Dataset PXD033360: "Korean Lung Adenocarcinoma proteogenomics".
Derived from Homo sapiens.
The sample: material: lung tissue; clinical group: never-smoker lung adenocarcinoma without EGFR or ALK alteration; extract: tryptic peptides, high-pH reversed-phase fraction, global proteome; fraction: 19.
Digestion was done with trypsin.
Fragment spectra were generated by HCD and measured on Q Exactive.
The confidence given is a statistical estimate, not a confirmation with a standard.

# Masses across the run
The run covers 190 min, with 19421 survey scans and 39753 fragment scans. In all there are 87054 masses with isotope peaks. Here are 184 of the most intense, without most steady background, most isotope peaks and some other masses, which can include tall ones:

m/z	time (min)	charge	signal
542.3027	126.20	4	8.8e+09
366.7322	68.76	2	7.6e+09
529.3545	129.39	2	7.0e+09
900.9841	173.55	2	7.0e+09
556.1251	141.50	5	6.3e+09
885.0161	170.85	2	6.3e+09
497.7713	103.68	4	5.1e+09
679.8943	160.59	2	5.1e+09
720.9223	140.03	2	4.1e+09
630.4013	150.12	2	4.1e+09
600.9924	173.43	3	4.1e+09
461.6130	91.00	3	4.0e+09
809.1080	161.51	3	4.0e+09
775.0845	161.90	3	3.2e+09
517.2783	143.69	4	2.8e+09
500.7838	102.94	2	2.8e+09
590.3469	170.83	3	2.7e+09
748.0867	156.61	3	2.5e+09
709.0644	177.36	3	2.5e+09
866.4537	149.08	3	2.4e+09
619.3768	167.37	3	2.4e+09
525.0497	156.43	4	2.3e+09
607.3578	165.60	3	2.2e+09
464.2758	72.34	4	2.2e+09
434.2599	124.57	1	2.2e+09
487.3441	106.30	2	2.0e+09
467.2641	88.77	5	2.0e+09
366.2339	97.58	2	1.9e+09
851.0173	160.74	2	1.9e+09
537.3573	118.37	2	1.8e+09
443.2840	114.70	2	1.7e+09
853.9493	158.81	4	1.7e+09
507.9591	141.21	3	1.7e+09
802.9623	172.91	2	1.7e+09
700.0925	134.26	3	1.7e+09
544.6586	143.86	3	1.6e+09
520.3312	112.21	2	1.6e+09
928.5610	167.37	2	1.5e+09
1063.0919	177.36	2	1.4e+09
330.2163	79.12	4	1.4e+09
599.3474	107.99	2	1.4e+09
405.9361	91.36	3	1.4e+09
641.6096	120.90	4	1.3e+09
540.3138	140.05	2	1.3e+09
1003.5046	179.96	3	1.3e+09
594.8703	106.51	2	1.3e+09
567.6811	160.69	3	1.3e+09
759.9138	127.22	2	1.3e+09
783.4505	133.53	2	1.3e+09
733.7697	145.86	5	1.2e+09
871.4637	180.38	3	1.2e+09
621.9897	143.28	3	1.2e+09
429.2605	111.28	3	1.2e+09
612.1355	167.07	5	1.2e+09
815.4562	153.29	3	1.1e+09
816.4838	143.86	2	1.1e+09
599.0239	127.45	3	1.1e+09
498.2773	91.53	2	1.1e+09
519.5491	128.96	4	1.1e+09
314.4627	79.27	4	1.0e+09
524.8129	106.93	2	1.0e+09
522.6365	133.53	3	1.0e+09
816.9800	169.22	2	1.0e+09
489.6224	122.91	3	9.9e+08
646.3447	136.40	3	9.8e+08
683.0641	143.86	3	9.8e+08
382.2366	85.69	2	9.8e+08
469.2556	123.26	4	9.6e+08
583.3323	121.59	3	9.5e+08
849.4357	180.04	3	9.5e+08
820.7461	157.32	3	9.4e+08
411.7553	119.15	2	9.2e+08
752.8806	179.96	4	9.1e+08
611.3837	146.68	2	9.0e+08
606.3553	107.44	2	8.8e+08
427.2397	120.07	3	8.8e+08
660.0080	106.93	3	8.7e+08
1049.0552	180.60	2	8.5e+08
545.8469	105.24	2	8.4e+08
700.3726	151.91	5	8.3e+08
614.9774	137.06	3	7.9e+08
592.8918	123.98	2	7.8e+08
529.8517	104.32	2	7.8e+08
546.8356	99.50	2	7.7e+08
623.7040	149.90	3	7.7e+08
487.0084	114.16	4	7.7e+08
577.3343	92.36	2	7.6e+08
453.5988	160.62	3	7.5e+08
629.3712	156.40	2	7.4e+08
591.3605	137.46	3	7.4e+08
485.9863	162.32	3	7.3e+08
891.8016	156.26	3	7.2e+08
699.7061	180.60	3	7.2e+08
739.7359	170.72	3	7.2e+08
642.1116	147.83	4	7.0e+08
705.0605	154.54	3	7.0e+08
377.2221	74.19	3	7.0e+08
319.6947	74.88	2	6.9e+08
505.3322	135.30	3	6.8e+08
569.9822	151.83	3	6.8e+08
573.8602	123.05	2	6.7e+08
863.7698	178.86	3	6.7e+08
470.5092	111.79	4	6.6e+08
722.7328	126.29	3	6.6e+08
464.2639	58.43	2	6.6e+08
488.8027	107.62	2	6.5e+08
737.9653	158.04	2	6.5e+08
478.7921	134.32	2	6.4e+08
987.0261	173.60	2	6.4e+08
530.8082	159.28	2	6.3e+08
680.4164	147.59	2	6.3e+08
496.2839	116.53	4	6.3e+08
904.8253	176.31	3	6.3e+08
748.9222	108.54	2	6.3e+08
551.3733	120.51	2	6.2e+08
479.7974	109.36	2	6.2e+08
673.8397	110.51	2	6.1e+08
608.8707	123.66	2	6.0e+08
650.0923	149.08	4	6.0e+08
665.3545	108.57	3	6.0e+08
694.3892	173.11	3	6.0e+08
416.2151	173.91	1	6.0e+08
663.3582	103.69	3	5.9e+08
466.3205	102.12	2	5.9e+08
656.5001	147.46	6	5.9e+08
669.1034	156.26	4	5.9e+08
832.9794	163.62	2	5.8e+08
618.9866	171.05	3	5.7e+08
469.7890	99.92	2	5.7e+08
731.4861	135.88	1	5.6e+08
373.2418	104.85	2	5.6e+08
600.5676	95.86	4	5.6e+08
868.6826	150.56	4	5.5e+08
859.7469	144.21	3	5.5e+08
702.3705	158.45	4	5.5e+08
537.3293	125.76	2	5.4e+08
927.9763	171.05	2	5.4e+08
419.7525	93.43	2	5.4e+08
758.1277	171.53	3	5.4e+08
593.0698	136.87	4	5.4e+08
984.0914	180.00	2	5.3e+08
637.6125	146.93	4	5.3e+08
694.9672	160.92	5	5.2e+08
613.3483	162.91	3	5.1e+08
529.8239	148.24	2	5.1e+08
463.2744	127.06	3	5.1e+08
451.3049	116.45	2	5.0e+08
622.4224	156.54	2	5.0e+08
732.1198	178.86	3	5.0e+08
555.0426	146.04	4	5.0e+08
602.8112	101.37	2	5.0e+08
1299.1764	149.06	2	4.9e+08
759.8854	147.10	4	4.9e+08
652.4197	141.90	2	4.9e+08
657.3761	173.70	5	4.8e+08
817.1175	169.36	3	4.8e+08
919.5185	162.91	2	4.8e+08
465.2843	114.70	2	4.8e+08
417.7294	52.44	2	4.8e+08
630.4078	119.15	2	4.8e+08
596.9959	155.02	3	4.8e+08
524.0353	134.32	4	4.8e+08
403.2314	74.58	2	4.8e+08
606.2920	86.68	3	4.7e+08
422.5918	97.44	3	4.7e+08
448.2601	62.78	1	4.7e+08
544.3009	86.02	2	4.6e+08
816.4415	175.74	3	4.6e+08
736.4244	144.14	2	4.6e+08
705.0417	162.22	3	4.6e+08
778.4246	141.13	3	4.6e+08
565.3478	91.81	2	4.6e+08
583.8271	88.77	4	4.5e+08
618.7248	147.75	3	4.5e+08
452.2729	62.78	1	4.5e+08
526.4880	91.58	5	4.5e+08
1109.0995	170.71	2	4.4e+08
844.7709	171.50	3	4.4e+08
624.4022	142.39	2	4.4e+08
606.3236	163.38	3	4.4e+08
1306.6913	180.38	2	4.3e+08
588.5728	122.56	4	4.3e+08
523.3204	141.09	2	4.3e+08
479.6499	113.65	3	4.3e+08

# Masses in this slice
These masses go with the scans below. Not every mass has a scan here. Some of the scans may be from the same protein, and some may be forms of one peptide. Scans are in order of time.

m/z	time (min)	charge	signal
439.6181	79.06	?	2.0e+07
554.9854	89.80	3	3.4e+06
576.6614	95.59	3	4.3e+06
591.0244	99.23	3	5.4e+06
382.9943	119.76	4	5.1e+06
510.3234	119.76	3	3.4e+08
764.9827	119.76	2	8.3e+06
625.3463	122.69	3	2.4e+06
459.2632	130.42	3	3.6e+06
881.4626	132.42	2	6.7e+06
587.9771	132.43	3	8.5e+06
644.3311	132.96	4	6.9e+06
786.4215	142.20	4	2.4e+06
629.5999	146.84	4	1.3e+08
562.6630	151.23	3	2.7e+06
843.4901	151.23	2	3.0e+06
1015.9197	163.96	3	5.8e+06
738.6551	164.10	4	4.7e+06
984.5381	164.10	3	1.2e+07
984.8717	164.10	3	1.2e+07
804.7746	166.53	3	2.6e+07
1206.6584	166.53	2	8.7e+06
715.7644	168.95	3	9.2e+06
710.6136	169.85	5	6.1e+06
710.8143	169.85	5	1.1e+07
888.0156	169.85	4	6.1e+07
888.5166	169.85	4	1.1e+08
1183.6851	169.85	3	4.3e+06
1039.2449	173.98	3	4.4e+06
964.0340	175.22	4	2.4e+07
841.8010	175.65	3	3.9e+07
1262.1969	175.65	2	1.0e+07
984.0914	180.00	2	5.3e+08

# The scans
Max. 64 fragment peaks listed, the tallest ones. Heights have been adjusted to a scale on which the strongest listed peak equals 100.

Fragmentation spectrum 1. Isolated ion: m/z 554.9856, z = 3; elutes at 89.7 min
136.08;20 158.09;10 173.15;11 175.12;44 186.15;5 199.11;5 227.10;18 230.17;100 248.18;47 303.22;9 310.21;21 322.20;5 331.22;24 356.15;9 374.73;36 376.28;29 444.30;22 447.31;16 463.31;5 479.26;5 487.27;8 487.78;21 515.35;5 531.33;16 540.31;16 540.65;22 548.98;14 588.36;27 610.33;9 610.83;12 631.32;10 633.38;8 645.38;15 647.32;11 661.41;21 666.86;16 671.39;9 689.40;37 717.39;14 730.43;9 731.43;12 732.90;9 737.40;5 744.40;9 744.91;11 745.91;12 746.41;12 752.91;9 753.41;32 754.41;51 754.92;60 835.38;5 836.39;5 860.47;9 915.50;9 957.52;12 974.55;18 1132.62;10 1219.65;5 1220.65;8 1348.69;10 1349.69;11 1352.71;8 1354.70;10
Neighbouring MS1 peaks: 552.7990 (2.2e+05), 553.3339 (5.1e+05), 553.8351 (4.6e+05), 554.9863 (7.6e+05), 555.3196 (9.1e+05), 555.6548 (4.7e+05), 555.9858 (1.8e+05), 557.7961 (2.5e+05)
Marked peaks: 158.09: y1-NH3, 175.12: y1, 230.17: whole tag, 303.22: a1, 310.21: y3++, 331.22: b1, 356.15: internal-PEE, 374.73: y4++, 444.30: b2, 479.26: y6-NH3++, 487.78: y6++, 515.35: y2-NH3, 531.33: b3, 548.98: parent-H2O+++, 588.36: b4, 610.33: y9++, 610.83: y9++ M+1, 661.41: a5, 666.86: y10++, 671.39: b5-H2O, 689.40: b5, 731.43: y4-NH3, 744.91: b10++, 860.47: y5-NH3, 915.50: b7, 957.52: y6-NH3, 974.55: y6, 1132.62: y8, 1219.65: y9
Ranked matches:
1. (tmt)-TLSGTPEESK(tmt)R | secure
Protein: a variant or close relative of Collagen alpha-3(VI) chain (COL6A3, P12111)

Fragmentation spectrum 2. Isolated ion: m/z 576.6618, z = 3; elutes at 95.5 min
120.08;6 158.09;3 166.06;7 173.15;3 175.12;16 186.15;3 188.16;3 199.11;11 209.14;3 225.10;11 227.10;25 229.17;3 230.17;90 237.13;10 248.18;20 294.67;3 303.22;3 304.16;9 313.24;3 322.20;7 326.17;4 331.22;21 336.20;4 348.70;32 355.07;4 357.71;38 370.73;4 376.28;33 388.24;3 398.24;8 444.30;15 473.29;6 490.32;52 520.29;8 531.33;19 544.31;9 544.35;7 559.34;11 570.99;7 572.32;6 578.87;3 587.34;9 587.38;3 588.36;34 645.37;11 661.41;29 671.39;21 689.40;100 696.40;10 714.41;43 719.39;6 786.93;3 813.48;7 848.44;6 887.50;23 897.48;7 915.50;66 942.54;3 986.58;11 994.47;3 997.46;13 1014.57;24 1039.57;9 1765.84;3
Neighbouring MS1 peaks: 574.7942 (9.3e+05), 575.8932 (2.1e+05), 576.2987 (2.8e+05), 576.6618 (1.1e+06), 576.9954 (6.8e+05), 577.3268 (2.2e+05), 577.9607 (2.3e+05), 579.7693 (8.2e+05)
Marked peaks: 199.11: internal-TP, 209.14: internal-VH-CO, 225.10: internal-HS, 227.10: internal-PE, 230.17: whole tag, 237.13: internal-VH, 303.22: a1, 326.17: internal-PEV, 331.22: b1, 348.70: y4-H2O++, 357.71: y4++, 376.28: y1, 398.24: y5-H2O++, 444.30: b2, 473.29: y2-NH3, 490.32: y2, 520.29: y7++, 531.33: b3, 559.34: y3-H2O, 588.36: b4, 661.41: a5, 671.39: b5-H2O, 689.40: b5, 696.40: y4-H2O, 714.41: y4, 813.48: y5, 887.50: a7, 897.48: b7-H2O, 915.50: b7, 1014.57: b8, 1039.57: y7
Ranked matches:
1. (tmt)-TLSGTPEVHSNK(tmt) | secure
Protein: Collagen alpha-3(VI) chain (COL6A3, P12111)

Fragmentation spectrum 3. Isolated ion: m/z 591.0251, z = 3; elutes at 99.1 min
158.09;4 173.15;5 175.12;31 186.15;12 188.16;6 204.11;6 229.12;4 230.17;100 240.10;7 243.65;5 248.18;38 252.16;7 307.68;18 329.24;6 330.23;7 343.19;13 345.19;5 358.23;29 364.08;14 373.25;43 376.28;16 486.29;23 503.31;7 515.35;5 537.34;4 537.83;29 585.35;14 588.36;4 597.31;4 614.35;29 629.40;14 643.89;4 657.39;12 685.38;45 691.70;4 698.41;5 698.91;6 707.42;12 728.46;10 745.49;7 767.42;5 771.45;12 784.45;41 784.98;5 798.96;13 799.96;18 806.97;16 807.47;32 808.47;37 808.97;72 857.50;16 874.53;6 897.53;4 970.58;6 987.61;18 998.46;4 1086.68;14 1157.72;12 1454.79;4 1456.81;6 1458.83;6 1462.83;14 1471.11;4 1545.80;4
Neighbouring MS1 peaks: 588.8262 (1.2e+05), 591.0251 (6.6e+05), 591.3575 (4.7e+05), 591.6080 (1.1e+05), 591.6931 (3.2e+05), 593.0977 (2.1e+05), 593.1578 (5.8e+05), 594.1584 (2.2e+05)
Marked peaks: 158.09: y1-NH3, 175.12: y1, 229.12: internal-EV, 230.17: whole tag, 330.23: a1, 358.23: b1, 373.25: y4++, 486.29: b2, 515.35: y2-NH3, 585.35: parent-NH3+++, 614.35: b3, 629.40: y3-NH3, 657.39: a4, 685.38: b4, 698.41: y10-H2O++, 698.91: y10-NH3++, 707.42: y10++, 728.46: y4-NH3, 745.49: y4, 767.42: b5-NH3, 784.45: b5, 857.50: y5-NH3, 874.53: y5, 897.53: b6, 970.58: y6-NH3, 987.61: y6, 1086.68: y7, 1157.72: y8
Ranked matches:
1. (tmt)-QQQAVIEVNK(tmt)R | secure
Protein: a variant or close relative of Collagen alpha-3(VI) chain (COL6A3, P12111)

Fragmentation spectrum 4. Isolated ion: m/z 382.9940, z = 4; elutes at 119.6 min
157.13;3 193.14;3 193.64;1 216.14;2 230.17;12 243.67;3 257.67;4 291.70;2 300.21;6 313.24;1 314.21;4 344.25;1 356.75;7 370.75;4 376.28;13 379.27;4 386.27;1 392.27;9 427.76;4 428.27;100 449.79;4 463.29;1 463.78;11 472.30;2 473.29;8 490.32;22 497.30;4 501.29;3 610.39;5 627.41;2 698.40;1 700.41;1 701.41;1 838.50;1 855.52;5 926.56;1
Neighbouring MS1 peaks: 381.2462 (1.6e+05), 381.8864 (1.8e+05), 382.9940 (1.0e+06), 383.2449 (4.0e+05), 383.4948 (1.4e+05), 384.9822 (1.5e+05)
Marked peaks: 193.64: b1++, 230.17: whole tag, 257.67: b2++, 314.21: b3++, 370.75: b4++, 376.28: y1, 386.27: b1, 428.27: b5++, 463.78: b6++, 473.29: y2-NH3, 490.32: y2, 497.30: b2-NH3, 610.39: b3-NH3, 627.41: b3, 838.50: b5-NH3, 855.52: b5, 926.56: b6
Ranked matches:
1. (tmt)-RQIIDAINK(tmt) | secure
Protein: Collagen alpha-3(VI) chain (COL6A3, P12111)

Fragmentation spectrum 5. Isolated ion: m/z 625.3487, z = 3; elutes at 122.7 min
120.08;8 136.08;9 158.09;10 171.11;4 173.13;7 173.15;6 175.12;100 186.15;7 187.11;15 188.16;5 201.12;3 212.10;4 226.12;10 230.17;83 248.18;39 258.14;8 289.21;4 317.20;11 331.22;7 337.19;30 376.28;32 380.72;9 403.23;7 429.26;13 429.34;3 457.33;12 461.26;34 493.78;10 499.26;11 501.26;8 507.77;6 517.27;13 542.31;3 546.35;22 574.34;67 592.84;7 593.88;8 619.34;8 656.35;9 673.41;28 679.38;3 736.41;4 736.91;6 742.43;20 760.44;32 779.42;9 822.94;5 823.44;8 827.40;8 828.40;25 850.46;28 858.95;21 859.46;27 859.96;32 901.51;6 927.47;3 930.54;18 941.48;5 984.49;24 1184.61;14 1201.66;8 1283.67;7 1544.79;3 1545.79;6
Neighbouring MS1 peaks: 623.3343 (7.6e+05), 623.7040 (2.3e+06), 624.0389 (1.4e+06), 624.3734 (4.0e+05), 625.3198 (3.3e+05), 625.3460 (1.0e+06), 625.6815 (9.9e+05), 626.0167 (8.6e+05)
Marked peaks: 158.09: y1-NH3, 171.11: internal-GI, 173.13: internal-SL-CO, 175.12: y1, 187.11: internal-VS, 201.12: internal-SL, 230.17: whole tag, 258.14: internal-SGI, 289.21: a1, 317.20: b1, 337.19: y5++, 403.23: y3, 461.26: b3, 499.26: y4-H2O, 501.26: y9++, 517.27: y4, 546.35: a4, 574.34: b4, 619.34: parent-H2O+++, 656.35: y5-NH3, 673.41: b5, 679.38: b12++, 736.41: b13++, 736.91: b13++ M+1, 742.43: b6-H2O, 760.44: b6, 779.42: y15++, 828.40: y7-NH3, 850.46: b15++, 927.47: y8-NH3, 930.54: b8, 984.49: y9-NH3, 1184.61: y11-NH3, 1201.66: b11, 1283.67: y12-NH3
Ranked matches:
1. (tmt)-SSGIVSLGVGDRNIDR | secure
Protein: Collagen alpha-3(VI) chain (COL6A3, P12111)

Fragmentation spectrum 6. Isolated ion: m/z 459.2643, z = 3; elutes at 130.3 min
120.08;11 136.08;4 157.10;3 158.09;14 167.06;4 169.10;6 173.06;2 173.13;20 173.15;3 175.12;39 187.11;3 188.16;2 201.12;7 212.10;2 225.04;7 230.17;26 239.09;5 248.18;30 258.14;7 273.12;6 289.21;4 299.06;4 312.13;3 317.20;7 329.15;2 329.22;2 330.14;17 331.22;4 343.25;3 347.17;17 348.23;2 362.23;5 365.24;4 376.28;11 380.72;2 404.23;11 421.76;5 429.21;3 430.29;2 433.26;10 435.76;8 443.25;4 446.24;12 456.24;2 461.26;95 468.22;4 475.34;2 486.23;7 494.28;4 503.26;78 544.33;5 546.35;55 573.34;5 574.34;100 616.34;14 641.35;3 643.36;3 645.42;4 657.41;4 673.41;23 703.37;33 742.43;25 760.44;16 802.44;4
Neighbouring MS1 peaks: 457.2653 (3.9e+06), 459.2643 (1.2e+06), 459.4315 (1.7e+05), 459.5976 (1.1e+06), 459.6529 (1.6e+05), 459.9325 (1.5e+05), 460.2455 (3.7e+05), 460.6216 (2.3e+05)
Against scan 5, this peptide measures about 498.25 Da lighter. Shared peaks include that scan's b1, b3, b4, b5, b6 and y1.
Marked peaks: 157.10: internal-GV, 158.09: y1-NH3, 169.10: internal-VS-H2O, 173.06: internal-GD, 173.13: internal-SL-CO, 175.12: y1, 187.11: internal-VS, 201.12: internal-SL, 230.17: whole tag, 258.14: internal-SGI, 273.12: y2-NH3, 289.21: a1, 317.20: b1, 329.15: internal-GVGD, 330.14: y3-NH3, 347.17: y3, 404.23: b2, 429.21: y4-NH3, 433.26: a3, 443.25: b3-H2O, 446.24: y4, 461.26: b3, 486.23: y5-NH3, 503.26: y5, 546.35: a4, 574.34: b4, 616.34: y6, 645.42: a5, 673.41: b5, 703.37: y7, 742.43: b6-H2O, 760.44: b6, 802.44: y8
Ranked matches:
1. (tmt)-SSGIVSLGVGDR | secure
Protein: Collagen alpha-3(VI) chain (COL6A3, P12111)

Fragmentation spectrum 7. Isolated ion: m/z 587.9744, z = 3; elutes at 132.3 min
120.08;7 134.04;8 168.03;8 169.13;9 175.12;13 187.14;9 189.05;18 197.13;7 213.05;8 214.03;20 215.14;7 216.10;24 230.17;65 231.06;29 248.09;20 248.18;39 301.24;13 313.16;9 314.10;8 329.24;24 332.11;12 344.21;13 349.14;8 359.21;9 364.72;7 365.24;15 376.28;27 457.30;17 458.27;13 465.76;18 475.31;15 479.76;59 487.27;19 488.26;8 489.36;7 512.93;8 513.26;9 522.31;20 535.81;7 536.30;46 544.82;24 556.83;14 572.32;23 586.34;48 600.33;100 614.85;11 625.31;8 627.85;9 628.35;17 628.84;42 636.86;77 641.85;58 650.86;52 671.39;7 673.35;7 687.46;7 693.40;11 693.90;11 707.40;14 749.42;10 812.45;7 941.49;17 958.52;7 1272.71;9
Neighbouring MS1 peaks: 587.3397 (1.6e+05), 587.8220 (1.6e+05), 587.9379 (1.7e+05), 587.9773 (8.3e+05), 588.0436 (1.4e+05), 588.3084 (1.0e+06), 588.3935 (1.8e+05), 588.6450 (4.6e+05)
Marked peaks: 134.04: y1, 230.17: whole tag, 231.06: y2-NH3, 248.09: y2, 332.11: y3-NH3, 344.21: b1, 349.14: y3, 364.72: b4++, 457.30: b2, 479.76: b6++, 536.30: b7++, 572.32: b3, 600.33: b8++, 641.85: b9-H2O++, 650.86: b9++, 707.40: b10++, 812.45: b5-NH3, 941.49: b6-NH3, 958.52: b6
Ranked matches:
1. (tmt)-NIDRTELQTITND | secure
Protein: Collagen alpha-3(VI) chain (COL6A3, P12111)

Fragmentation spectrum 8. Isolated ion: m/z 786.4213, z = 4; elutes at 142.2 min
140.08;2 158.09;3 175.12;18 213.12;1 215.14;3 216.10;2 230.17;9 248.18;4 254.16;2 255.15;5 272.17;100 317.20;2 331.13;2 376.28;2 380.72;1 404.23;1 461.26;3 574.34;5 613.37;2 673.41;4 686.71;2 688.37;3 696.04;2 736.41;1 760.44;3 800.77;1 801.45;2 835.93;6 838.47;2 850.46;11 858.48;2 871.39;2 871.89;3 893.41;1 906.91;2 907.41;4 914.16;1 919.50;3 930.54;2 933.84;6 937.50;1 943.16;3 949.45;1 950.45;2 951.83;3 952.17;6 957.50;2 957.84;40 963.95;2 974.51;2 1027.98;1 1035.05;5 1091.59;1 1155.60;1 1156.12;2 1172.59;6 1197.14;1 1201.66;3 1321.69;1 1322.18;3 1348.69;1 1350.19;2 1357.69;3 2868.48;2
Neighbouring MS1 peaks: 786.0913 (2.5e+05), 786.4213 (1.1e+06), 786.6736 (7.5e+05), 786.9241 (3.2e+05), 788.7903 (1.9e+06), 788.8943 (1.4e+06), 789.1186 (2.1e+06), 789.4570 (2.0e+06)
Against scan 5, the neutral mass is about 1268.63 Da heavier. The peaks in common include that scan's b4, b5, b6, b8, b11, b13++, b15++ and y1.
Marked peaks: 158.09: y1-NH3, 175.12: y1, 215.14: internal-TI, 216.10: internal-TN, 230.17: whole tag, 254.16: y2-H2O, 255.15: y2-NH3, 272.17: y2, 317.20: b1, 331.13: internal-TND, 404.23: b2, 461.26: b3, 574.34: b4, 673.41: b5, 696.04: b18+++, 736.41: b13++, 760.44: b6, 850.46: b15++, 919.50: b24+++, 930.54: b8, 957.84: b25+++, 1035.05: b18-NH3++, 1091.59: b19-NH3++, 1201.66: b11
Ranked matches:
1. (tmt)-SSGIVSLGVGDRNIDRTELQTITNDPR | secure
Protein: Collagen alpha-3(VI) chain (COL6A3, P12111)

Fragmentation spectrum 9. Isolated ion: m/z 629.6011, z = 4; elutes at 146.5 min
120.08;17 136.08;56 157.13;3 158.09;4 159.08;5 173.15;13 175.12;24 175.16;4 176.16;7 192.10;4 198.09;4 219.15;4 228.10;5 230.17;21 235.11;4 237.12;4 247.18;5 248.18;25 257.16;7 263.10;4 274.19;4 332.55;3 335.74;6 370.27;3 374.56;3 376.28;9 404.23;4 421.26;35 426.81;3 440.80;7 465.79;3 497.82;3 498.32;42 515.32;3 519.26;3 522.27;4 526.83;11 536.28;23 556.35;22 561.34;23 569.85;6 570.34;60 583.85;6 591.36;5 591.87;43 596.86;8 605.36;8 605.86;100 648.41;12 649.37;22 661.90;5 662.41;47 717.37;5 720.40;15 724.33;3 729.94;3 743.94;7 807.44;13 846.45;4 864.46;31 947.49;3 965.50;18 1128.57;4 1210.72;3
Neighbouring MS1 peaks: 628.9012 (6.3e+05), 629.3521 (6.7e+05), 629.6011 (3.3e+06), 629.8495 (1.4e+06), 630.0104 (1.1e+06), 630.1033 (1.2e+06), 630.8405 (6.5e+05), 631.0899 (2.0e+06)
Marked peaks: 120.08: immonium F, 136.08: immonium Y, 158.09: y1-NH3, 175.12: y1, 230.17: whole tag, 257.16: y2-NH3, 274.19: y2, 421.26: y3, 519.26: y4-NH3, 536.28: y4, 649.37: y5, 720.40: y6, 807.44: y7, 846.45: y8-H2O, 864.46: y8, 947.49: y9-H2O, 965.50: y9, 1128.57: y10, 1210.72: b8-CH4SO
Ranked matches:
1. (tmt)-M(ox)K(tmt)PLDGSALYTGSALDFVR | probable
Protein: Collagen alpha-3(VI) chain (COL6A3, P12111)

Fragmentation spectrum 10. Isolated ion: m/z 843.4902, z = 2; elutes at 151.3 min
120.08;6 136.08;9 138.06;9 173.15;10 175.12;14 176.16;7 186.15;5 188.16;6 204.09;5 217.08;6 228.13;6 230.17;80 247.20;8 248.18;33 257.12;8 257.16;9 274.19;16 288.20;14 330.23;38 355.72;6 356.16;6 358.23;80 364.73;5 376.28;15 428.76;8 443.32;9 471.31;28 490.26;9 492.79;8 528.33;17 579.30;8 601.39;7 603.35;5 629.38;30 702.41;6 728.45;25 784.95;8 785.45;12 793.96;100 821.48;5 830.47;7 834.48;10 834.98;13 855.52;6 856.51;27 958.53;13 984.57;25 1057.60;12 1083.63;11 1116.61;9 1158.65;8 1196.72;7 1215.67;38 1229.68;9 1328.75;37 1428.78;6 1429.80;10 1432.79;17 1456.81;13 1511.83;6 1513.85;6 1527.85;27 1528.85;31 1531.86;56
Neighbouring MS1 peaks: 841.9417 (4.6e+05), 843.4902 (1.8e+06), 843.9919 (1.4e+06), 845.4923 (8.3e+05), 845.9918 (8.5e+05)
Marked peaks: 217.08: internal-SE, 228.13: internal-VQ, 230.17: whole tag, 257.12: internal-QQ, 257.16: y2-NH3, 274.19: y2, 330.23: a1, 358.23: b1, 443.32: a2, 471.31: b2, 490.26: y4, 528.33: b3, 601.39: a4, 603.35: y5, 629.38: b4, 702.41: y6, 728.45: b5, 784.95: b12++, 785.45: b12++ M+1, 830.47: y7, 834.48: parent-H2O++, 834.98: parent-NH3++, 856.51: b6, 958.53: y8, 984.57: b7, 1057.60: y9, 1083.63: b8, 1158.65: y10, 1196.72: b9, 1215.67: y11, 1328.75: y12
Ranked matches:
1. (tmt)-QLGTVQQVISERV | secure
Protein: Collagen alpha-3(VI) chain (COL6A3, P12111)

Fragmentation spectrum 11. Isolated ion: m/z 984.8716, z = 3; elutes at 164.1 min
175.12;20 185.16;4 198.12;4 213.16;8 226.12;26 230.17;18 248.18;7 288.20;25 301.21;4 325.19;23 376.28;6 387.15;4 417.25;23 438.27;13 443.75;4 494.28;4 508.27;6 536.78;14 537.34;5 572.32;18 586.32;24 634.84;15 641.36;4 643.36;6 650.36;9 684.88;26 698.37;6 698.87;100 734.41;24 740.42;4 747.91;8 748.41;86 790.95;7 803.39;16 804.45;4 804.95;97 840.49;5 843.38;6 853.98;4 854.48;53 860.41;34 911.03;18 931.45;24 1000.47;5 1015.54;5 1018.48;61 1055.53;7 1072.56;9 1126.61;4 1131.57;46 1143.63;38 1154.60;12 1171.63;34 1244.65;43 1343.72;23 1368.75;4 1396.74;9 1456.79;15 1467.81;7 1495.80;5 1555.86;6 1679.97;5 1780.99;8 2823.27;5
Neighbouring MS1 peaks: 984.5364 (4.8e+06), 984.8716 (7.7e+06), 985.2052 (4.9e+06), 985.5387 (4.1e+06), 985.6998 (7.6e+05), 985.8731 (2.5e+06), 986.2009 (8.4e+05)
Marked peaks: 175.12: y1, 185.16: internal-VL-CO, 198.12: internal-PQ-CO, 213.16: internal-VL, 226.12: internal-PQ, 230.17: whole tag, 288.20: y2, 301.21: b1, 325.19: internal-VPQ, 387.15: internal-PSSD, 417.25: y3, 438.27: internal-PQVL, 443.75: b7++, 508.27: b8++, 536.78: b9++, 537.34: internal-PQVLV, 586.32: b10++, 634.84: b11++, 641.36: b5-NH3, 698.87: b12++, 740.42: b6-NH3, 748.41: b13++, 803.39: y7, 804.95: b14++, 843.38: y8-NH3, 854.48: b15++, 860.41: y8, 911.03: b16++, 931.45: y9, 1000.47: y10-H2O, 1015.54: b8, 1018.48: y10, 1055.53: b9-NH3, 1072.56: b9, 1131.57: y11, 1143.63: a10, 1154.60: b10-NH3, 1171.63: b10, 1244.65: y12, 1343.72: y13, 1368.75: a12, 1396.74: b12, 1456.79: y14, 1467.81: a13, 1495.80: b13, 1555.86: y15, 1780.99: y17
Ranked matches:
1. (tmt)-AGGSRVEEGVPQVLVLISAGPSSDEIR picked at isotope +1 | secure
Protein: Collagen alpha-3(VI) chain (COL6A3, P12111)

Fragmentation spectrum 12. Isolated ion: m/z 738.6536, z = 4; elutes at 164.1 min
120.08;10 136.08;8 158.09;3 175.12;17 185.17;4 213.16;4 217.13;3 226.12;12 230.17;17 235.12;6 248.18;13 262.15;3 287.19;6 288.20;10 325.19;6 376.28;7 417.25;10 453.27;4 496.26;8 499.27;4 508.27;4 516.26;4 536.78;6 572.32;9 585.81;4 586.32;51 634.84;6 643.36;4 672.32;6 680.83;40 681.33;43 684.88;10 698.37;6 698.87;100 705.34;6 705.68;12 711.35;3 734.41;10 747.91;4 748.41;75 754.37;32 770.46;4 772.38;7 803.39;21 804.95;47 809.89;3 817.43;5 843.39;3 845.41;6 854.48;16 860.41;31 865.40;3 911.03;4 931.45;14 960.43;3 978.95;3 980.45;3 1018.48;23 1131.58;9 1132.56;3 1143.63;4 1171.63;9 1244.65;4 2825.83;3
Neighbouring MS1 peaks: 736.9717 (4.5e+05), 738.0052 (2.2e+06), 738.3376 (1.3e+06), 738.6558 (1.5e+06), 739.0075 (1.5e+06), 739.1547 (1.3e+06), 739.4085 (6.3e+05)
Marked peaks: 158.09: y1-NH3, 175.12: y1, 185.17: internal-VL-CO, 213.16: internal-VL, 226.12: internal-PQ, 230.17: whole tag, 288.20: y2, 325.19: internal-VPQ, 417.25: y3, 508.27: b8++, 536.78: b9++, 586.32: b10++, 634.84: b11++, 698.87: b12++, 748.41: b13++, 803.39: y7, 804.95: b14++, 843.39: y8-NH3, 854.48: b15++, 860.41: y8, 911.03: b16++, 931.45: y9, 1018.48: y10, 1143.63: a10, 1171.63: b10, 1244.65: y12
Ranked matches:
1. (tmt)-AGGSRVEEGVPQVLVLISAGPSSDEIR | secure
Protein: Collagen alpha-3(VI) chain (COL6A3, P12111)

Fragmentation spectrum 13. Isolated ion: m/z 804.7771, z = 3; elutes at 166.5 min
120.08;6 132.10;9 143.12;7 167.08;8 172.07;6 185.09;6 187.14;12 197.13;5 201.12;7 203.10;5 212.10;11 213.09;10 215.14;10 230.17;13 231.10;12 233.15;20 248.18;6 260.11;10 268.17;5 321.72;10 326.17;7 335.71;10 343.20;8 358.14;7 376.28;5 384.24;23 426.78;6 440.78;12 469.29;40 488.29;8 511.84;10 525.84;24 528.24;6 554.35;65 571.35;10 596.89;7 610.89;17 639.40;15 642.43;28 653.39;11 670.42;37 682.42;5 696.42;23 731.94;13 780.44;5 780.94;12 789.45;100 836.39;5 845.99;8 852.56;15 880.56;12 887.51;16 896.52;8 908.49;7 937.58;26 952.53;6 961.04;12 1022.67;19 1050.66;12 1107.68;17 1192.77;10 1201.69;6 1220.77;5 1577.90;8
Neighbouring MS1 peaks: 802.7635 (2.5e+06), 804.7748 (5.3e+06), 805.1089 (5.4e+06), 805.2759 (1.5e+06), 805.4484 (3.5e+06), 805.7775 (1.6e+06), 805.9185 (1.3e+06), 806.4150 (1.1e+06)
Marked peaks: 132.10: y1, 172.07: internal-GN, 197.13: internal-VP, 203.10: internal-TE-CO, 213.09: internal-TE-H2O, 215.14: y2-H2O, 230.17: whole tag, 231.10: internal-TE, 233.15: y2, 260.11: internal-MQ, 268.17: internal-AVP, 335.71: b5++, 343.20: y3-H2O, 358.14: internal-GNAD, 384.24: b6++, 440.78: b7++, 469.29: b8++, 525.84: b9++, 554.35: b10++, 571.35: b4, 610.89: b11++, 639.40: b12++, 642.43: a5, 653.39: b5-NH3, 670.42: b5, 696.42: b13++, 731.94: b14++, 780.44: b15-H2O++, 780.94: b15-NH3++, 789.45: b15++, 845.99: b16++, 852.56: a7, 880.56: b7, 887.51: b17-H2O++, 896.52: b17++, 937.58: b8, 952.53: b18-NH3++, 961.04: b18++, 1022.67: a9, 1050.66: b9, 1107.68: b10, 1192.77: a11, 1220.77: b11, 1577.90: b15
Ranked matches:
1. (tmt)-RGGAVPIGIGIGNADITEMQTI | secure
Protein: Collagen alpha-3(VI) chain (COL6A3, P12111)

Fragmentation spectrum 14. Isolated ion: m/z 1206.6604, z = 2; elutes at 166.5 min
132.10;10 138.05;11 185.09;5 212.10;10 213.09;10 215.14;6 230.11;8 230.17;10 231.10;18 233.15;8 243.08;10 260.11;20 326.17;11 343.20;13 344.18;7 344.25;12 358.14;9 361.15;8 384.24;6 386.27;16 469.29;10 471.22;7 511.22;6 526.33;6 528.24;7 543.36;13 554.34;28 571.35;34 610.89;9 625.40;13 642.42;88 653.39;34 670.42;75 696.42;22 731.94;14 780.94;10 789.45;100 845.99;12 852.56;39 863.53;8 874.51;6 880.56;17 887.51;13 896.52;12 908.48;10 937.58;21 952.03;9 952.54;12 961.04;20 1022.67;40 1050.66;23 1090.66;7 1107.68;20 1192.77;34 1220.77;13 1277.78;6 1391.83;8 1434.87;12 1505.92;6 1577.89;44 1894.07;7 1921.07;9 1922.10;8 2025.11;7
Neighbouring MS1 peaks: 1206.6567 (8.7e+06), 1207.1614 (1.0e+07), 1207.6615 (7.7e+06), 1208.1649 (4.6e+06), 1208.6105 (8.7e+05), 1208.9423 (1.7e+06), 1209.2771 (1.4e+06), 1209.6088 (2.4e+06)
Same neutral mass as scan 13, in a different charge state and at about the same time. Recurring here: scan 13's b14++, b15, b15++, b16++, b17++, b18++, y1 and y2.
Marked peaks: 132.10: y1, 212.10: internal-QT-H2O, 213.09: internal-TE-H2O, 215.14: y2-H2O, 230.11: internal-QT, 230.17: whole tag, 231.10: internal-TE, 233.15: y2, 260.11: internal-MQ, 343.20: y3-H2O, 344.18: y3-NH3, 358.14: internal-GNAD, 361.15: internal-MQT, 386.27: b1, 543.36: a4, 571.35: b4, 610.89: b11++, 642.42: a5, 653.39: b5-NH3, 670.42: b5, 696.42: b13++, 731.94: b14++, 780.94: b15-NH3++, 789.45: b15++, 845.99: b16++, 852.56: a7, 863.53: b7-NH3, 880.56: b7, 887.51: b17-H2O++, 896.52: b17++, 937.58: b8, 952.03: b18-H2O++, 952.54: b18-H2O++ M+1, 961.04: b18++, 1022.67: a9, 1050.66: b9, 1090.66: b10-NH3, 1107.68: b10, 1192.77: a11, 1220.77: b11, 1277.78: b12, 1391.83: b13, 1577.89: b15, 1921.07: b18
Ranked matches:
1. (tmt)-RGGAVPIGIGIGNADITEMQTI | secure
Protein: Collagen alpha-3(VI) chain (COL6A3, P12111)

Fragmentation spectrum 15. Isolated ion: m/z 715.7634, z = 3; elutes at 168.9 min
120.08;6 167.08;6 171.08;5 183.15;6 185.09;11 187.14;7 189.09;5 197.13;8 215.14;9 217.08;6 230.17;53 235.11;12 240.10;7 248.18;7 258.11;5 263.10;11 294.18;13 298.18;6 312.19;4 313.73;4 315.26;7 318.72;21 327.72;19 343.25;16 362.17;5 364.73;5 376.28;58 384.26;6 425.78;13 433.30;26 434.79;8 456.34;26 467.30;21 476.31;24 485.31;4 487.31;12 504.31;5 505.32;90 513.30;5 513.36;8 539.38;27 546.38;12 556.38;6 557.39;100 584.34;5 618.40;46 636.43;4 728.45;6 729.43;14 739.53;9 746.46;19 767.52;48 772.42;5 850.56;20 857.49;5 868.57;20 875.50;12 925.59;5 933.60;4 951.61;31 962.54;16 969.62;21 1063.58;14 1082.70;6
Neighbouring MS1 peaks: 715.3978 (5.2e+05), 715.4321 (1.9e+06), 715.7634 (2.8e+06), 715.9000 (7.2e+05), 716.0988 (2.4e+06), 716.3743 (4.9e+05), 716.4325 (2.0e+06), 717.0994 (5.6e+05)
Marked peaks: 171.08: internal-TS-H2O, 187.14: internal-LT-CO, 189.09: internal-TS, 197.13: internal-LT-H2O, 215.14: internal-LT, 217.08: internal-SE, 230.17: whole tag, 240.10: internal-EQ-H2O, 258.11: internal-EQ, 294.18: internal-LTP-H2O, 312.19: internal-LTP, 315.26: a1, 343.25: b1, 376.28: y1, 456.34: b2, 487.31: y2-H2O, 505.32: y2, 539.38: b3-H2O, 557.39: b3, 618.40: y3, 636.43: b4-H2O, 728.45: y4-H2O, 729.43: y4-NH3, 739.53: a5, 746.46: y4, 767.52: b5, 850.56: b6-H2O, 857.49: y5-H2O, 868.57: b6, 875.50: y5, 951.61: b7-H2O, 962.54: y6, 969.62: b7, 1063.58: y7, 1082.70: b8
Ranked matches:
1. (tmt)-LLTPITTLTSEQIQ(deam)K(tmt) | secure
Protein: Collagen alpha-3(VI) chain (COL6A3, P12111)

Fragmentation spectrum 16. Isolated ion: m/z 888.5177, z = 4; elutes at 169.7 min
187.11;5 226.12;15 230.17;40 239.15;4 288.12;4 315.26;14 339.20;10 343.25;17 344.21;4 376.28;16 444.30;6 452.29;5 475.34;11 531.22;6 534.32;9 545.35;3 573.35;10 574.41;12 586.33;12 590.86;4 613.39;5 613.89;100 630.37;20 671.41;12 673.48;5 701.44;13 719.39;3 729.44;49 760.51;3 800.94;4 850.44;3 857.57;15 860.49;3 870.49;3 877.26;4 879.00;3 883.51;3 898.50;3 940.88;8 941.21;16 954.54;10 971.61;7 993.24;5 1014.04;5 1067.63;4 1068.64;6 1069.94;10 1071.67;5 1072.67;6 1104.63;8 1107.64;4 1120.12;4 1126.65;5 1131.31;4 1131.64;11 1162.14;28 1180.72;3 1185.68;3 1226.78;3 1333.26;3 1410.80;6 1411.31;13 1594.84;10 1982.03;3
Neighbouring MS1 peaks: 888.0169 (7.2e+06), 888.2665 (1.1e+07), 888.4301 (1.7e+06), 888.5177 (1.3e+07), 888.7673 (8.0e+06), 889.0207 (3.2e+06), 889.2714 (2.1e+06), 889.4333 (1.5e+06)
Marked peaks: 187.11: internal-SV, 226.12: internal-PQ, 230.17: whole tag, 288.12: internal-TEG, 315.26: a1, 339.20: internal-PQL, 343.25: b1, 376.28: y1, 444.30: b2, 452.29: internal-PQLL, 475.34: y2, 545.35: a3, 573.35: b3, 574.41: y3, 586.33: y14+++, 613.89: y9++, 630.37: b4, 671.41: y10++, 673.48: y4, 701.44: a5, 729.44: b5, 760.51: y5, 800.94: y13++, 857.57: y6, 870.49: y14-NH3++, 879.00: y14++, 883.51: parent-H2O++++, 940.88: y24+++, 941.21: y24+++ M+1, 954.54: b7, 971.61: y7, 1014.04: y17-NH3++, 1067.63: b8, 1068.64: b8 M+1, 1104.63: b19++, 1120.12: y19-NH3++, 1162.14: b20++, 1180.72: b9, 1226.78: y9, 1410.80: y24++, 1411.31: y24++ M+1
Ranked matches:
1. (tmt)-ITEGVPQLLIVLTADRSGDDVRNPSVVVK(tmt) picked at isotope +2 | secure
Protein: Collagen alpha-3(VI) chain (COL6A3, P12111)

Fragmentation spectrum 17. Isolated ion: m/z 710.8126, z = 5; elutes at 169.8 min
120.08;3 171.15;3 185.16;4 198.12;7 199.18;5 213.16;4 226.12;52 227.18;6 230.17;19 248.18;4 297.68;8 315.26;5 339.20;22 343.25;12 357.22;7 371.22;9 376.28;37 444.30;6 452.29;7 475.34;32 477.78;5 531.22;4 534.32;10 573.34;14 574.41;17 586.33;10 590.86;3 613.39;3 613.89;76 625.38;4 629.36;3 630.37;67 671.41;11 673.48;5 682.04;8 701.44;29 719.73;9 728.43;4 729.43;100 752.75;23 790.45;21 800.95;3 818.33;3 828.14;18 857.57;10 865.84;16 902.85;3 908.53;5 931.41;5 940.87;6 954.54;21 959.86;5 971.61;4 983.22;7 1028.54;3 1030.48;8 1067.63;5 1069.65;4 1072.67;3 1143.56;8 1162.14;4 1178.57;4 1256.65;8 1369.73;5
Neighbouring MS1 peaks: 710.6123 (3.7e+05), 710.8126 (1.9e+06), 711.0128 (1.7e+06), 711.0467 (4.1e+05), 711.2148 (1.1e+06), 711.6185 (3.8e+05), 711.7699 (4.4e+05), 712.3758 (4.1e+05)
Marked peaks: 185.16: internal-IV-CO, 198.12: internal-PQ-CO, 199.18: internal-LL-CO, 213.16: internal-IV, 226.12: internal-PQ, 227.18: internal-LL, 230.17: whole tag, 315.26: a1, 339.20: internal-PQL, 343.25: b1, 376.28: y1, 444.30: b2, 452.29: internal-PQLL, 475.34: y2, 573.34: b3, 574.41: y3, 586.33: y14+++, 613.89: y9++, 630.37: b4, 671.41: y10++, 673.48: y4, 682.04: y17+++, 701.44: a5, 719.73: y18+++, 729.43: b5, 752.75: y19+++, 790.45: y20+++, 800.95: y13++, 828.14: y21+++, 857.57: y6, 865.84: y22+++, 908.53: y23+++, 940.87: y24+++, 954.54: b7, 971.61: y7, 1067.63: b8, 1162.14: b20++
Ranked matches:
1. (tmt)-ITEGVPQLLIVLTADRSGDDVRNPSVVVK(tmt) picked at isotope +1 | secure
Protein: Collagen alpha-3(VI) chain (COL6A3, P12111)

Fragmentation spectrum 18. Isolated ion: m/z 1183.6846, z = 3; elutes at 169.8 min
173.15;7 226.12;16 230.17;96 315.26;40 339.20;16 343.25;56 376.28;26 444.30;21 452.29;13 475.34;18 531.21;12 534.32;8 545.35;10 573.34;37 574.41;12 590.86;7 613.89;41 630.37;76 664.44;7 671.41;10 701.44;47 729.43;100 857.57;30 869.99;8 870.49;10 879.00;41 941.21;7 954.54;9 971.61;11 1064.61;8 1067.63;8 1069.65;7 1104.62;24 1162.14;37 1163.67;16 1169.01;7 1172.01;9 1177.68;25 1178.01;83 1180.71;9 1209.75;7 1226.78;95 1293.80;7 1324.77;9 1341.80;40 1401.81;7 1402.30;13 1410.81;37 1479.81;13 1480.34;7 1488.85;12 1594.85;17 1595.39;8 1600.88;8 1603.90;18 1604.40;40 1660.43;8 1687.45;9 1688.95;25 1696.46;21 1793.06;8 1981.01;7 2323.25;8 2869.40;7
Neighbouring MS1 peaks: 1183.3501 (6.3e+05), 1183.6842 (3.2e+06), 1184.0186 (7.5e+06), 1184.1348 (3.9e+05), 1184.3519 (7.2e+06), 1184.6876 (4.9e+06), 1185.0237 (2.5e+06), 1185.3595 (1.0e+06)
Marked peaks: 226.12: internal-PQ, 230.17: whole tag, 315.26: a1, 339.20: internal-PQL, 343.25: b1, 376.28: y1, 444.30: b2, 452.29: internal-PQLL, 475.34: y2, 545.35: a3, 573.34: b3, 574.41: y3, 613.89: y9++, 630.37: b4, 664.44: internal-PQLLIV, 671.41: y10++, 701.44: a5, 729.43: b5, 857.57: y6, 869.99: y14-H2O++, 870.49: y14-NH3++, 879.00: y14++, 954.54: b7, 971.61: y7, 1067.63: b8, 1104.62: b19++, 1162.14: b20++, 1177.68: parent-H2O+++, 1178.01: parent-NH3+++, 1180.71: b9, 1209.75: y9-NH3, 1226.78: y9, 1293.80: b10, 1324.77: y10-NH3, 1341.80: y10, 1401.81: y24-H2O++, 1402.30: y24-NH3++, 1410.81: y24++, 1479.81: b26-NH3++, 1480.34: y26-NH3++, 1488.85: y26++, 1595.39: y28-NH3++, 1600.88: y13, 1603.90: y28++, 1604.40: y28++ M+1, 1793.06: b15, 2323.25: b20
Ranked matches:
1. (tmt)-ITEGVPQLLIVLTADRSGDDVRNPSVVVK(tmt) | secure
Protein: Collagen alpha-3(VI) chain (COL6A3, P12111)

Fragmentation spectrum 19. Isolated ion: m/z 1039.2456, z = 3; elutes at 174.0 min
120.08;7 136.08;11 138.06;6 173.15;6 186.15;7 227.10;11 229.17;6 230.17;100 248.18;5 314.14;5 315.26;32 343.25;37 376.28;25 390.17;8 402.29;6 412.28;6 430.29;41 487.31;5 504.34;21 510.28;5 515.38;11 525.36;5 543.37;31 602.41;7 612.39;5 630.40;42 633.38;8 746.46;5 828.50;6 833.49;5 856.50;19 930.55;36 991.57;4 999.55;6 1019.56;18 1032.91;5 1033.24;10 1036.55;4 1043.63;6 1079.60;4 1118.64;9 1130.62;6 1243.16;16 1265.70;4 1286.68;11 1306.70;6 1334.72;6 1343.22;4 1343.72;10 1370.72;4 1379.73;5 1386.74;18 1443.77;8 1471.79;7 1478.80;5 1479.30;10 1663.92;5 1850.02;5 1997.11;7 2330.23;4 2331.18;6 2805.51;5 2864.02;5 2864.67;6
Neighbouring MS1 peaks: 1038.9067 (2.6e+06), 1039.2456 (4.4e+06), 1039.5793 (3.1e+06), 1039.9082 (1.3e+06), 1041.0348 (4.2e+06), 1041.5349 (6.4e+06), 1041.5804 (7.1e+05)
Marked peaks: 120.08: immonium F, 136.08: immonium Y, 227.10: internal-PE, 230.17: whole tag, 314.14: internal-SPE, 315.26: a1, 343.25: b1, 376.28: y1, 390.17: internal-PEY, 402.29: a2, 412.28: b2-H2O, 430.29: b2, 487.31: y2-NH3, 504.34: y2, 515.38: a3, 525.36: b3-H2O, 543.37: b3, 602.41: a4, 612.39: b4-H2O, 630.40: b4, 633.38: y3, 746.46: y4, 828.50: a6, 833.49: y5, 856.50: b6, 930.55: y6, 991.57: a7, 1019.56: b7, 1032.91: parent-H2O+++, 1033.24: parent-NH3+++, 1036.55: b16++, 1043.63: y7, 1118.64: b8, 1243.16: y19++, 1265.70: b9, 1286.68: y20++, 1334.72: b10-H2O, 1343.22: y21++, 1343.72: y21++ M+1, 1386.74: y22++, 1663.92: y12, 1850.02: y14, 1997.11: y15
Ranked matches:
1. (tmt)-ISLSPEYVFSVSTFRELPSLEQK(tmt) picked at isotope +1 | secure
Protein: Collagen alpha-3(VI) chain (COL6A3, P12111)

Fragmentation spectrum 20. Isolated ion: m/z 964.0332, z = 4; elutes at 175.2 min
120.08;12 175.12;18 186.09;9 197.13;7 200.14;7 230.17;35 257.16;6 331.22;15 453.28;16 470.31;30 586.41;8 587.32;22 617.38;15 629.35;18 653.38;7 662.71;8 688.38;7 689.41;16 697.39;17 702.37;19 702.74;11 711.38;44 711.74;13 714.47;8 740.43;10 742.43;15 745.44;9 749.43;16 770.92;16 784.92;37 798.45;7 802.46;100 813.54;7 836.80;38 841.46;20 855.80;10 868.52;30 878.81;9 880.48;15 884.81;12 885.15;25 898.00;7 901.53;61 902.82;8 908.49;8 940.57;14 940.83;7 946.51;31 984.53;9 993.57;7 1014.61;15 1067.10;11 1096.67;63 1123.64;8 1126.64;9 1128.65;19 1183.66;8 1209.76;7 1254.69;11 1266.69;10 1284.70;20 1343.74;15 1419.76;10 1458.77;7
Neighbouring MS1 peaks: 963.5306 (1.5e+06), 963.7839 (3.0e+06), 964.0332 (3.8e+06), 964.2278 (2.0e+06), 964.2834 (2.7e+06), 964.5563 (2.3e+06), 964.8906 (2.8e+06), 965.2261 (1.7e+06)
Marked peaks: 120.08: immonium F, 175.12: y1, 186.09: internal-AN, 197.13: internal-PV, 230.17: whole tag, 257.16: y2-NH3, 331.22: b1, 453.28: y4-NH3, 470.31: y4, 587.32: b12+++, 617.38: y5, 662.71: b14+++, 689.41: b5, 711.74: b15+++, 745.44: y6, 749.43: b16+++, 798.45: b17+++, 802.46: y7, 836.80: b18+++, 855.80: b19+++, 880.48: b12++, 884.81: b20+++, 885.15: b20+++ M+1, 901.53: y8, 908.49: b21+++, 946.51: b22+++, 993.57: b14++, 1014.61: y9, 1067.10: b15++, 1123.64: b16++, 1128.65: y10, 1254.69: b18++, 1343.74: y13, 1458.77: y14
Ranked matches:
1. (tmt)-TLSGTPEESK(tmt)RDILFLFDGSANLVGQFPVVR picked at isotope +2 | secure
Protein: a variant or close relative of Collagen alpha-3(VI) chain (COL6A3, P12111)

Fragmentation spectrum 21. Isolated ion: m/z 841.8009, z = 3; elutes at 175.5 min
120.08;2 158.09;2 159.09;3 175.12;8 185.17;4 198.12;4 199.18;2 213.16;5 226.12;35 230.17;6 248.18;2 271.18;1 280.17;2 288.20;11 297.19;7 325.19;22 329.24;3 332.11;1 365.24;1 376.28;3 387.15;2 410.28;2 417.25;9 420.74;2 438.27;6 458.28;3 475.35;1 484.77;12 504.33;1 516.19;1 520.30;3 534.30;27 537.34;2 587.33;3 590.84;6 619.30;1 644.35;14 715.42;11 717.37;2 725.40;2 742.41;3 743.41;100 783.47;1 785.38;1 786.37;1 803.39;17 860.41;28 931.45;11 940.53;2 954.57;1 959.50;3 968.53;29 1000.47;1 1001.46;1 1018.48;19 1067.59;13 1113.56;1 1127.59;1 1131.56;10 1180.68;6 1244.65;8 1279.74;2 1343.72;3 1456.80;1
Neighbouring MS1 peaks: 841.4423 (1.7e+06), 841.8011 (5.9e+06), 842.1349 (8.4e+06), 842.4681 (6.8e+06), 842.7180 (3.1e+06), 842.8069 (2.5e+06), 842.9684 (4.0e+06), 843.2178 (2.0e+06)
Relative to scan 12, the neutral mass is about 428.20 Da lighter. The peaks in common include that scan's y1, y2, y3, y7, y8, y9, y10 and y12. Moved by the same mass: that scan's b10 to 743.41 (b5 here).
Marked peaks: 158.09: y1-NH3, 175.12: y1, 185.17: internal-VL-CO, 198.12: internal-PQ-CO, 213.16: internal-VL, 226.12: internal-PQ, 230.17: whole tag, 271.18: y2-NH3, 288.20: y2, 325.19: internal-VPQ, 329.24: b1, 332.11: internal-SDE, 387.15: internal-PSSD, 417.25: y3, 438.27: internal-PQVL, 458.28: b2, 516.19: internal-PSSDE, 537.34: internal-PQVLV, 587.33: b3, 619.30: y5, 644.35: b4, 715.42: a5, 725.40: b5-H2O, 743.41: b5, 785.38: y7-H2O, 786.37: y7-NH3, 803.39: y7, 860.41: y8, 931.45: y9, 940.53: y18++, 968.53: b7, 1000.47: y10-H2O, 1001.46: y10-NH3, 1018.48: y10, 1067.59: b8, 1113.56: y11-H2O, 1131.56: y11, 1180.68: b9, 1244.65: y12, 1279.74: b10, 1343.72: y13, 1456.80: y14
Ranked matches:
1. (tmt)-VEEGVPQVLVLISAGPSSDEIR | secure
Protein: Collagen alpha-3(VI) chain (COL6A3, P12111)

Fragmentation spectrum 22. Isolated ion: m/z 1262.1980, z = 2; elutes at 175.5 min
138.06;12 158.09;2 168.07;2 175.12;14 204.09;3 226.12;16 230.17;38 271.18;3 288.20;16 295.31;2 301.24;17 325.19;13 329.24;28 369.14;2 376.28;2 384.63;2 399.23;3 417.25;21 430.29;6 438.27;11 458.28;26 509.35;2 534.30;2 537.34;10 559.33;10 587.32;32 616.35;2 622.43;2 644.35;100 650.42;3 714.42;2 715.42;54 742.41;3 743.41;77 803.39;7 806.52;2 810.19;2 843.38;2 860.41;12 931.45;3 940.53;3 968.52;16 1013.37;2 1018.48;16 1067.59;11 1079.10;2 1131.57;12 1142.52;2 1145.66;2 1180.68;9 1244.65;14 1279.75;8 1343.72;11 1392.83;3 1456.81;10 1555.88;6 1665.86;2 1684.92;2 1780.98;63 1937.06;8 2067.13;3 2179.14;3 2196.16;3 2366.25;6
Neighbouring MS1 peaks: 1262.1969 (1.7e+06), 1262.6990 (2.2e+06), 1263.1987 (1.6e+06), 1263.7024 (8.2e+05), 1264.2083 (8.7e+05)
Same neutral mass as scan 21, in a different charge state and at about the same time. Shared peaks include scan 21's y8, y9, y10, y11, y12, y13, y14 and y18++.
Marked peaks: 158.09: y1-NH3, 175.12: y1, 226.12: internal-PQ, 230.17: whole tag, 271.18: y2-NH3, 288.20: y2, 301.24: a1, 325.19: internal-VPQ, 329.24: b1, 399.23: y3-H2O, 417.25: y3, 430.29: a2, 438.27: internal-PQVL, 458.28: b2, 537.34: internal-PQVLV, 559.33: a3, 587.32: b3, 616.35: a4, 644.35: b4, 650.42: internal-PQVLVL, 715.42: a5, 743.41: b5, 803.39: y7, 843.38: y8-NH3, 860.41: y8, 931.45: y9, 940.53: y18++, 968.52: b7, 1018.48: y10, 1067.59: b8, 1131.57: y11, 1180.68: b9, 1244.65: y12, 1279.75: b10, 1343.72: y13, 1392.83: b11, 1456.81: y14, 1555.88: y15, 1780.98: y17, 1937.06: y19
Ranked matches:
1. (tmt)-VEEGVPQVLVLISAGPSSDEIR | secure
Protein: Collagen alpha-3(VI) chain (COL6A3, P12111)

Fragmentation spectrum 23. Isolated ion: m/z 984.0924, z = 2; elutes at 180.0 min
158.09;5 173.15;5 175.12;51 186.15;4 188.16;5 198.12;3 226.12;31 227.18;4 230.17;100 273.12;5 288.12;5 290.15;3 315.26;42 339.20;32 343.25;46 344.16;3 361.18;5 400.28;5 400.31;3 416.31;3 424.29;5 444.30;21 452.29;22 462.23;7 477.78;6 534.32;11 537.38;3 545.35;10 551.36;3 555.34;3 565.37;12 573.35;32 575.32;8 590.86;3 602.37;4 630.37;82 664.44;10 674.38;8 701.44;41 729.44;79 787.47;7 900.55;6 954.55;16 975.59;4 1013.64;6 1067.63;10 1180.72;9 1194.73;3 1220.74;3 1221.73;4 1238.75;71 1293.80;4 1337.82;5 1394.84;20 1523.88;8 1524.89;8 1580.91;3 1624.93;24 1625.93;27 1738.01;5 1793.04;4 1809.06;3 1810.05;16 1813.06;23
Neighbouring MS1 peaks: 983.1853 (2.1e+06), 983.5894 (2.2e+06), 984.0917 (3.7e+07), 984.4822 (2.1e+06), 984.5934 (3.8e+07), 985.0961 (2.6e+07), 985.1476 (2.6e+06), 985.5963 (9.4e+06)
Against scan 18, the neutral mass is about 1581.86 Da lighter. Recurring here: that scan's b2, b3, b4, b5, b7, b8, b9 and b10.
Marked peaks: 158.09: y1-NH3, 175.12: y1, 198.12: internal-PQ-CO, 226.12: internal-PQ, 227.18: internal-LL, 230.17: whole tag, 273.12: y2-NH3, 288.12: internal-TEG, 290.15: y2, 315.26: a1, 339.20: internal-PQL, 343.25: b1, 344.16: y3-NH3, 361.18: y3, 416.31: a2, 444.30: b2, 452.29: internal-PQLL, 462.23: y4, 545.35: a3, 555.34: b3-H2O, 565.37: internal-PQLLI, 573.35: b3, 575.32: y5, 602.37: a4, 630.37: b4, 664.44: internal-PQLLIV, 674.38: y6, 701.44: a5, 729.44: b5, 787.47: y7, 900.55: y8, 954.55: b7, 975.59: parent-NH3++, 1013.64: y9, 1067.63: b8, 1180.72: b9, 1220.74: y11-H2O, 1221.73: y11-NH3, 1238.75: y11, 1293.80: b10, 1337.82: y12, 1394.84: y13, 1523.88: y14, 1524.89: y14 M+1, 1624.93: y15, 1625.93: y15 M+1
Ranked matches:
1. (tmt)-ITEGVPQLLIVLTADR | secure
Protein: Collagen alpha-3(VI) chain (COL6A3, P12111)

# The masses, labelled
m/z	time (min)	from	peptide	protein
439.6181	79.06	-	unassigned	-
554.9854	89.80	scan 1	(tmt)-TLSGTPEESK(tmt)R	a variant or close relative of COL6A3
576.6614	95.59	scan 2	(tmt)-TLSGTPEVHSNK(tmt)	COL6A3
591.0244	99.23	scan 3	(tmt)-QQQAVIEVNK(tmt)R	a variant or close relative of COL6A3
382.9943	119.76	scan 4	(tmt)-RQIIDAINK(tmt)	COL6A3
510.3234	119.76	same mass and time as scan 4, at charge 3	(tmt)-RQIIDAINK(tmt)	COL6A3
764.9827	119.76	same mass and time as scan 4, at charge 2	(tmt)-RQIIDAINK(tmt)	COL6A3
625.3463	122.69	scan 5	(tmt)-SSGIVSLGVGDRNIDR	COL6A3
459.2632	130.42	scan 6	(tmt)-SSGIVSLGVGDR	COL6A3
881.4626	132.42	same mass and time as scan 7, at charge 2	(tmt)-NIDRTELQTITND	COL6A3
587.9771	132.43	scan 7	(tmt)-NIDRTELQTITND	COL6A3
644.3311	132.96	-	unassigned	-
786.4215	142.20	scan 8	(tmt)-SSGIVSLGVGDRNIDRTELQTITNDPR	COL6A3
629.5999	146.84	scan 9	(tmt)-M(ox)K(tmt)PLDGSALYTGSALDFVR	COL6A3
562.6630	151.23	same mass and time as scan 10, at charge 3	(tmt)-QLGTVQQVISERV	COL6A3
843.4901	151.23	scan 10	(tmt)-QLGTVQQVISERV	COL6A3
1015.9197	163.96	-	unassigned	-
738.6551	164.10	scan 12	(tmt)-AGGSRVEEGVPQVLVLISAGPSSDEIR	COL6A3
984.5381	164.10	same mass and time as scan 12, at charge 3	(tmt)-AGGSRVEEGVPQVLVLISAGPSSDEIR	COL6A3
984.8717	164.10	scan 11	(tmt)-AGGSRVEEGVPQVLVLISAGPSSDEIR picked at isotope +1	COL6A3
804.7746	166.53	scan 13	(tmt)-RGGAVPIGIGIGNADITEMQTI	COL6A3
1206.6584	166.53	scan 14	(tmt)-RGGAVPIGIGIGNADITEMQTI	COL6A3
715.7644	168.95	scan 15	(tmt)-LLTPITTLTSEQIQ(deam)K(tmt)	COL6A3
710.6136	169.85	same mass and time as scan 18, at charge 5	(tmt)-ITEGVPQLLIVLTADRSGDDVRNPSVVVK(tmt)	COL6A3
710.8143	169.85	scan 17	(tmt)-ITEGVPQLLIVLTADRSGDDVRNPSVVVK(tmt) picked at isotope +1	COL6A3
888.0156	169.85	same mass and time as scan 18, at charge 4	(tmt)-ITEGVPQLLIVLTADRSGDDVRNPSVVVK(tmt)	COL6A3
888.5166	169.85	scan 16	(tmt)-ITEGVPQLLIVLTADRSGDDVRNPSVVVK(tmt) picked at isotope +2	COL6A3
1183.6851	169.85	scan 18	(tmt)-ITEGVPQLLIVLTADRSGDDVRNPSVVVK(tmt)	COL6A3
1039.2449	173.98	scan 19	(tmt)-ISLSPEYVFSVSTFRELPSLEQK(tmt) picked at isotope +1	COL6A3
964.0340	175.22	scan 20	(tmt)-TLSGTPEESK(tmt)RDILFLFDGSANLVGQFPVVR picked at isotope +2	a variant or close relative of COL6A3
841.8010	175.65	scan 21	(tmt)-VEEGVPQVLVLISAGPSSDEIR	COL6A3
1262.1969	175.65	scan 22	(tmt)-VEEGVPQVLVLISAGPSSDEIR	COL6A3
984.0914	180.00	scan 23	(tmt)-ITEGVPQLLIVLTADR	COL6A3

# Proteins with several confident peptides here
- Scans 1, 2, 3, 4, 5, 6, 7, 8, 9, 10, 11, 12, 13, 14, 15, 16, 17, 18, 19, 20, 21, 22 and 23: 18 peptides of Collagen alpha-3(VI) chain (COL6A3, P12111) or of its close relatives.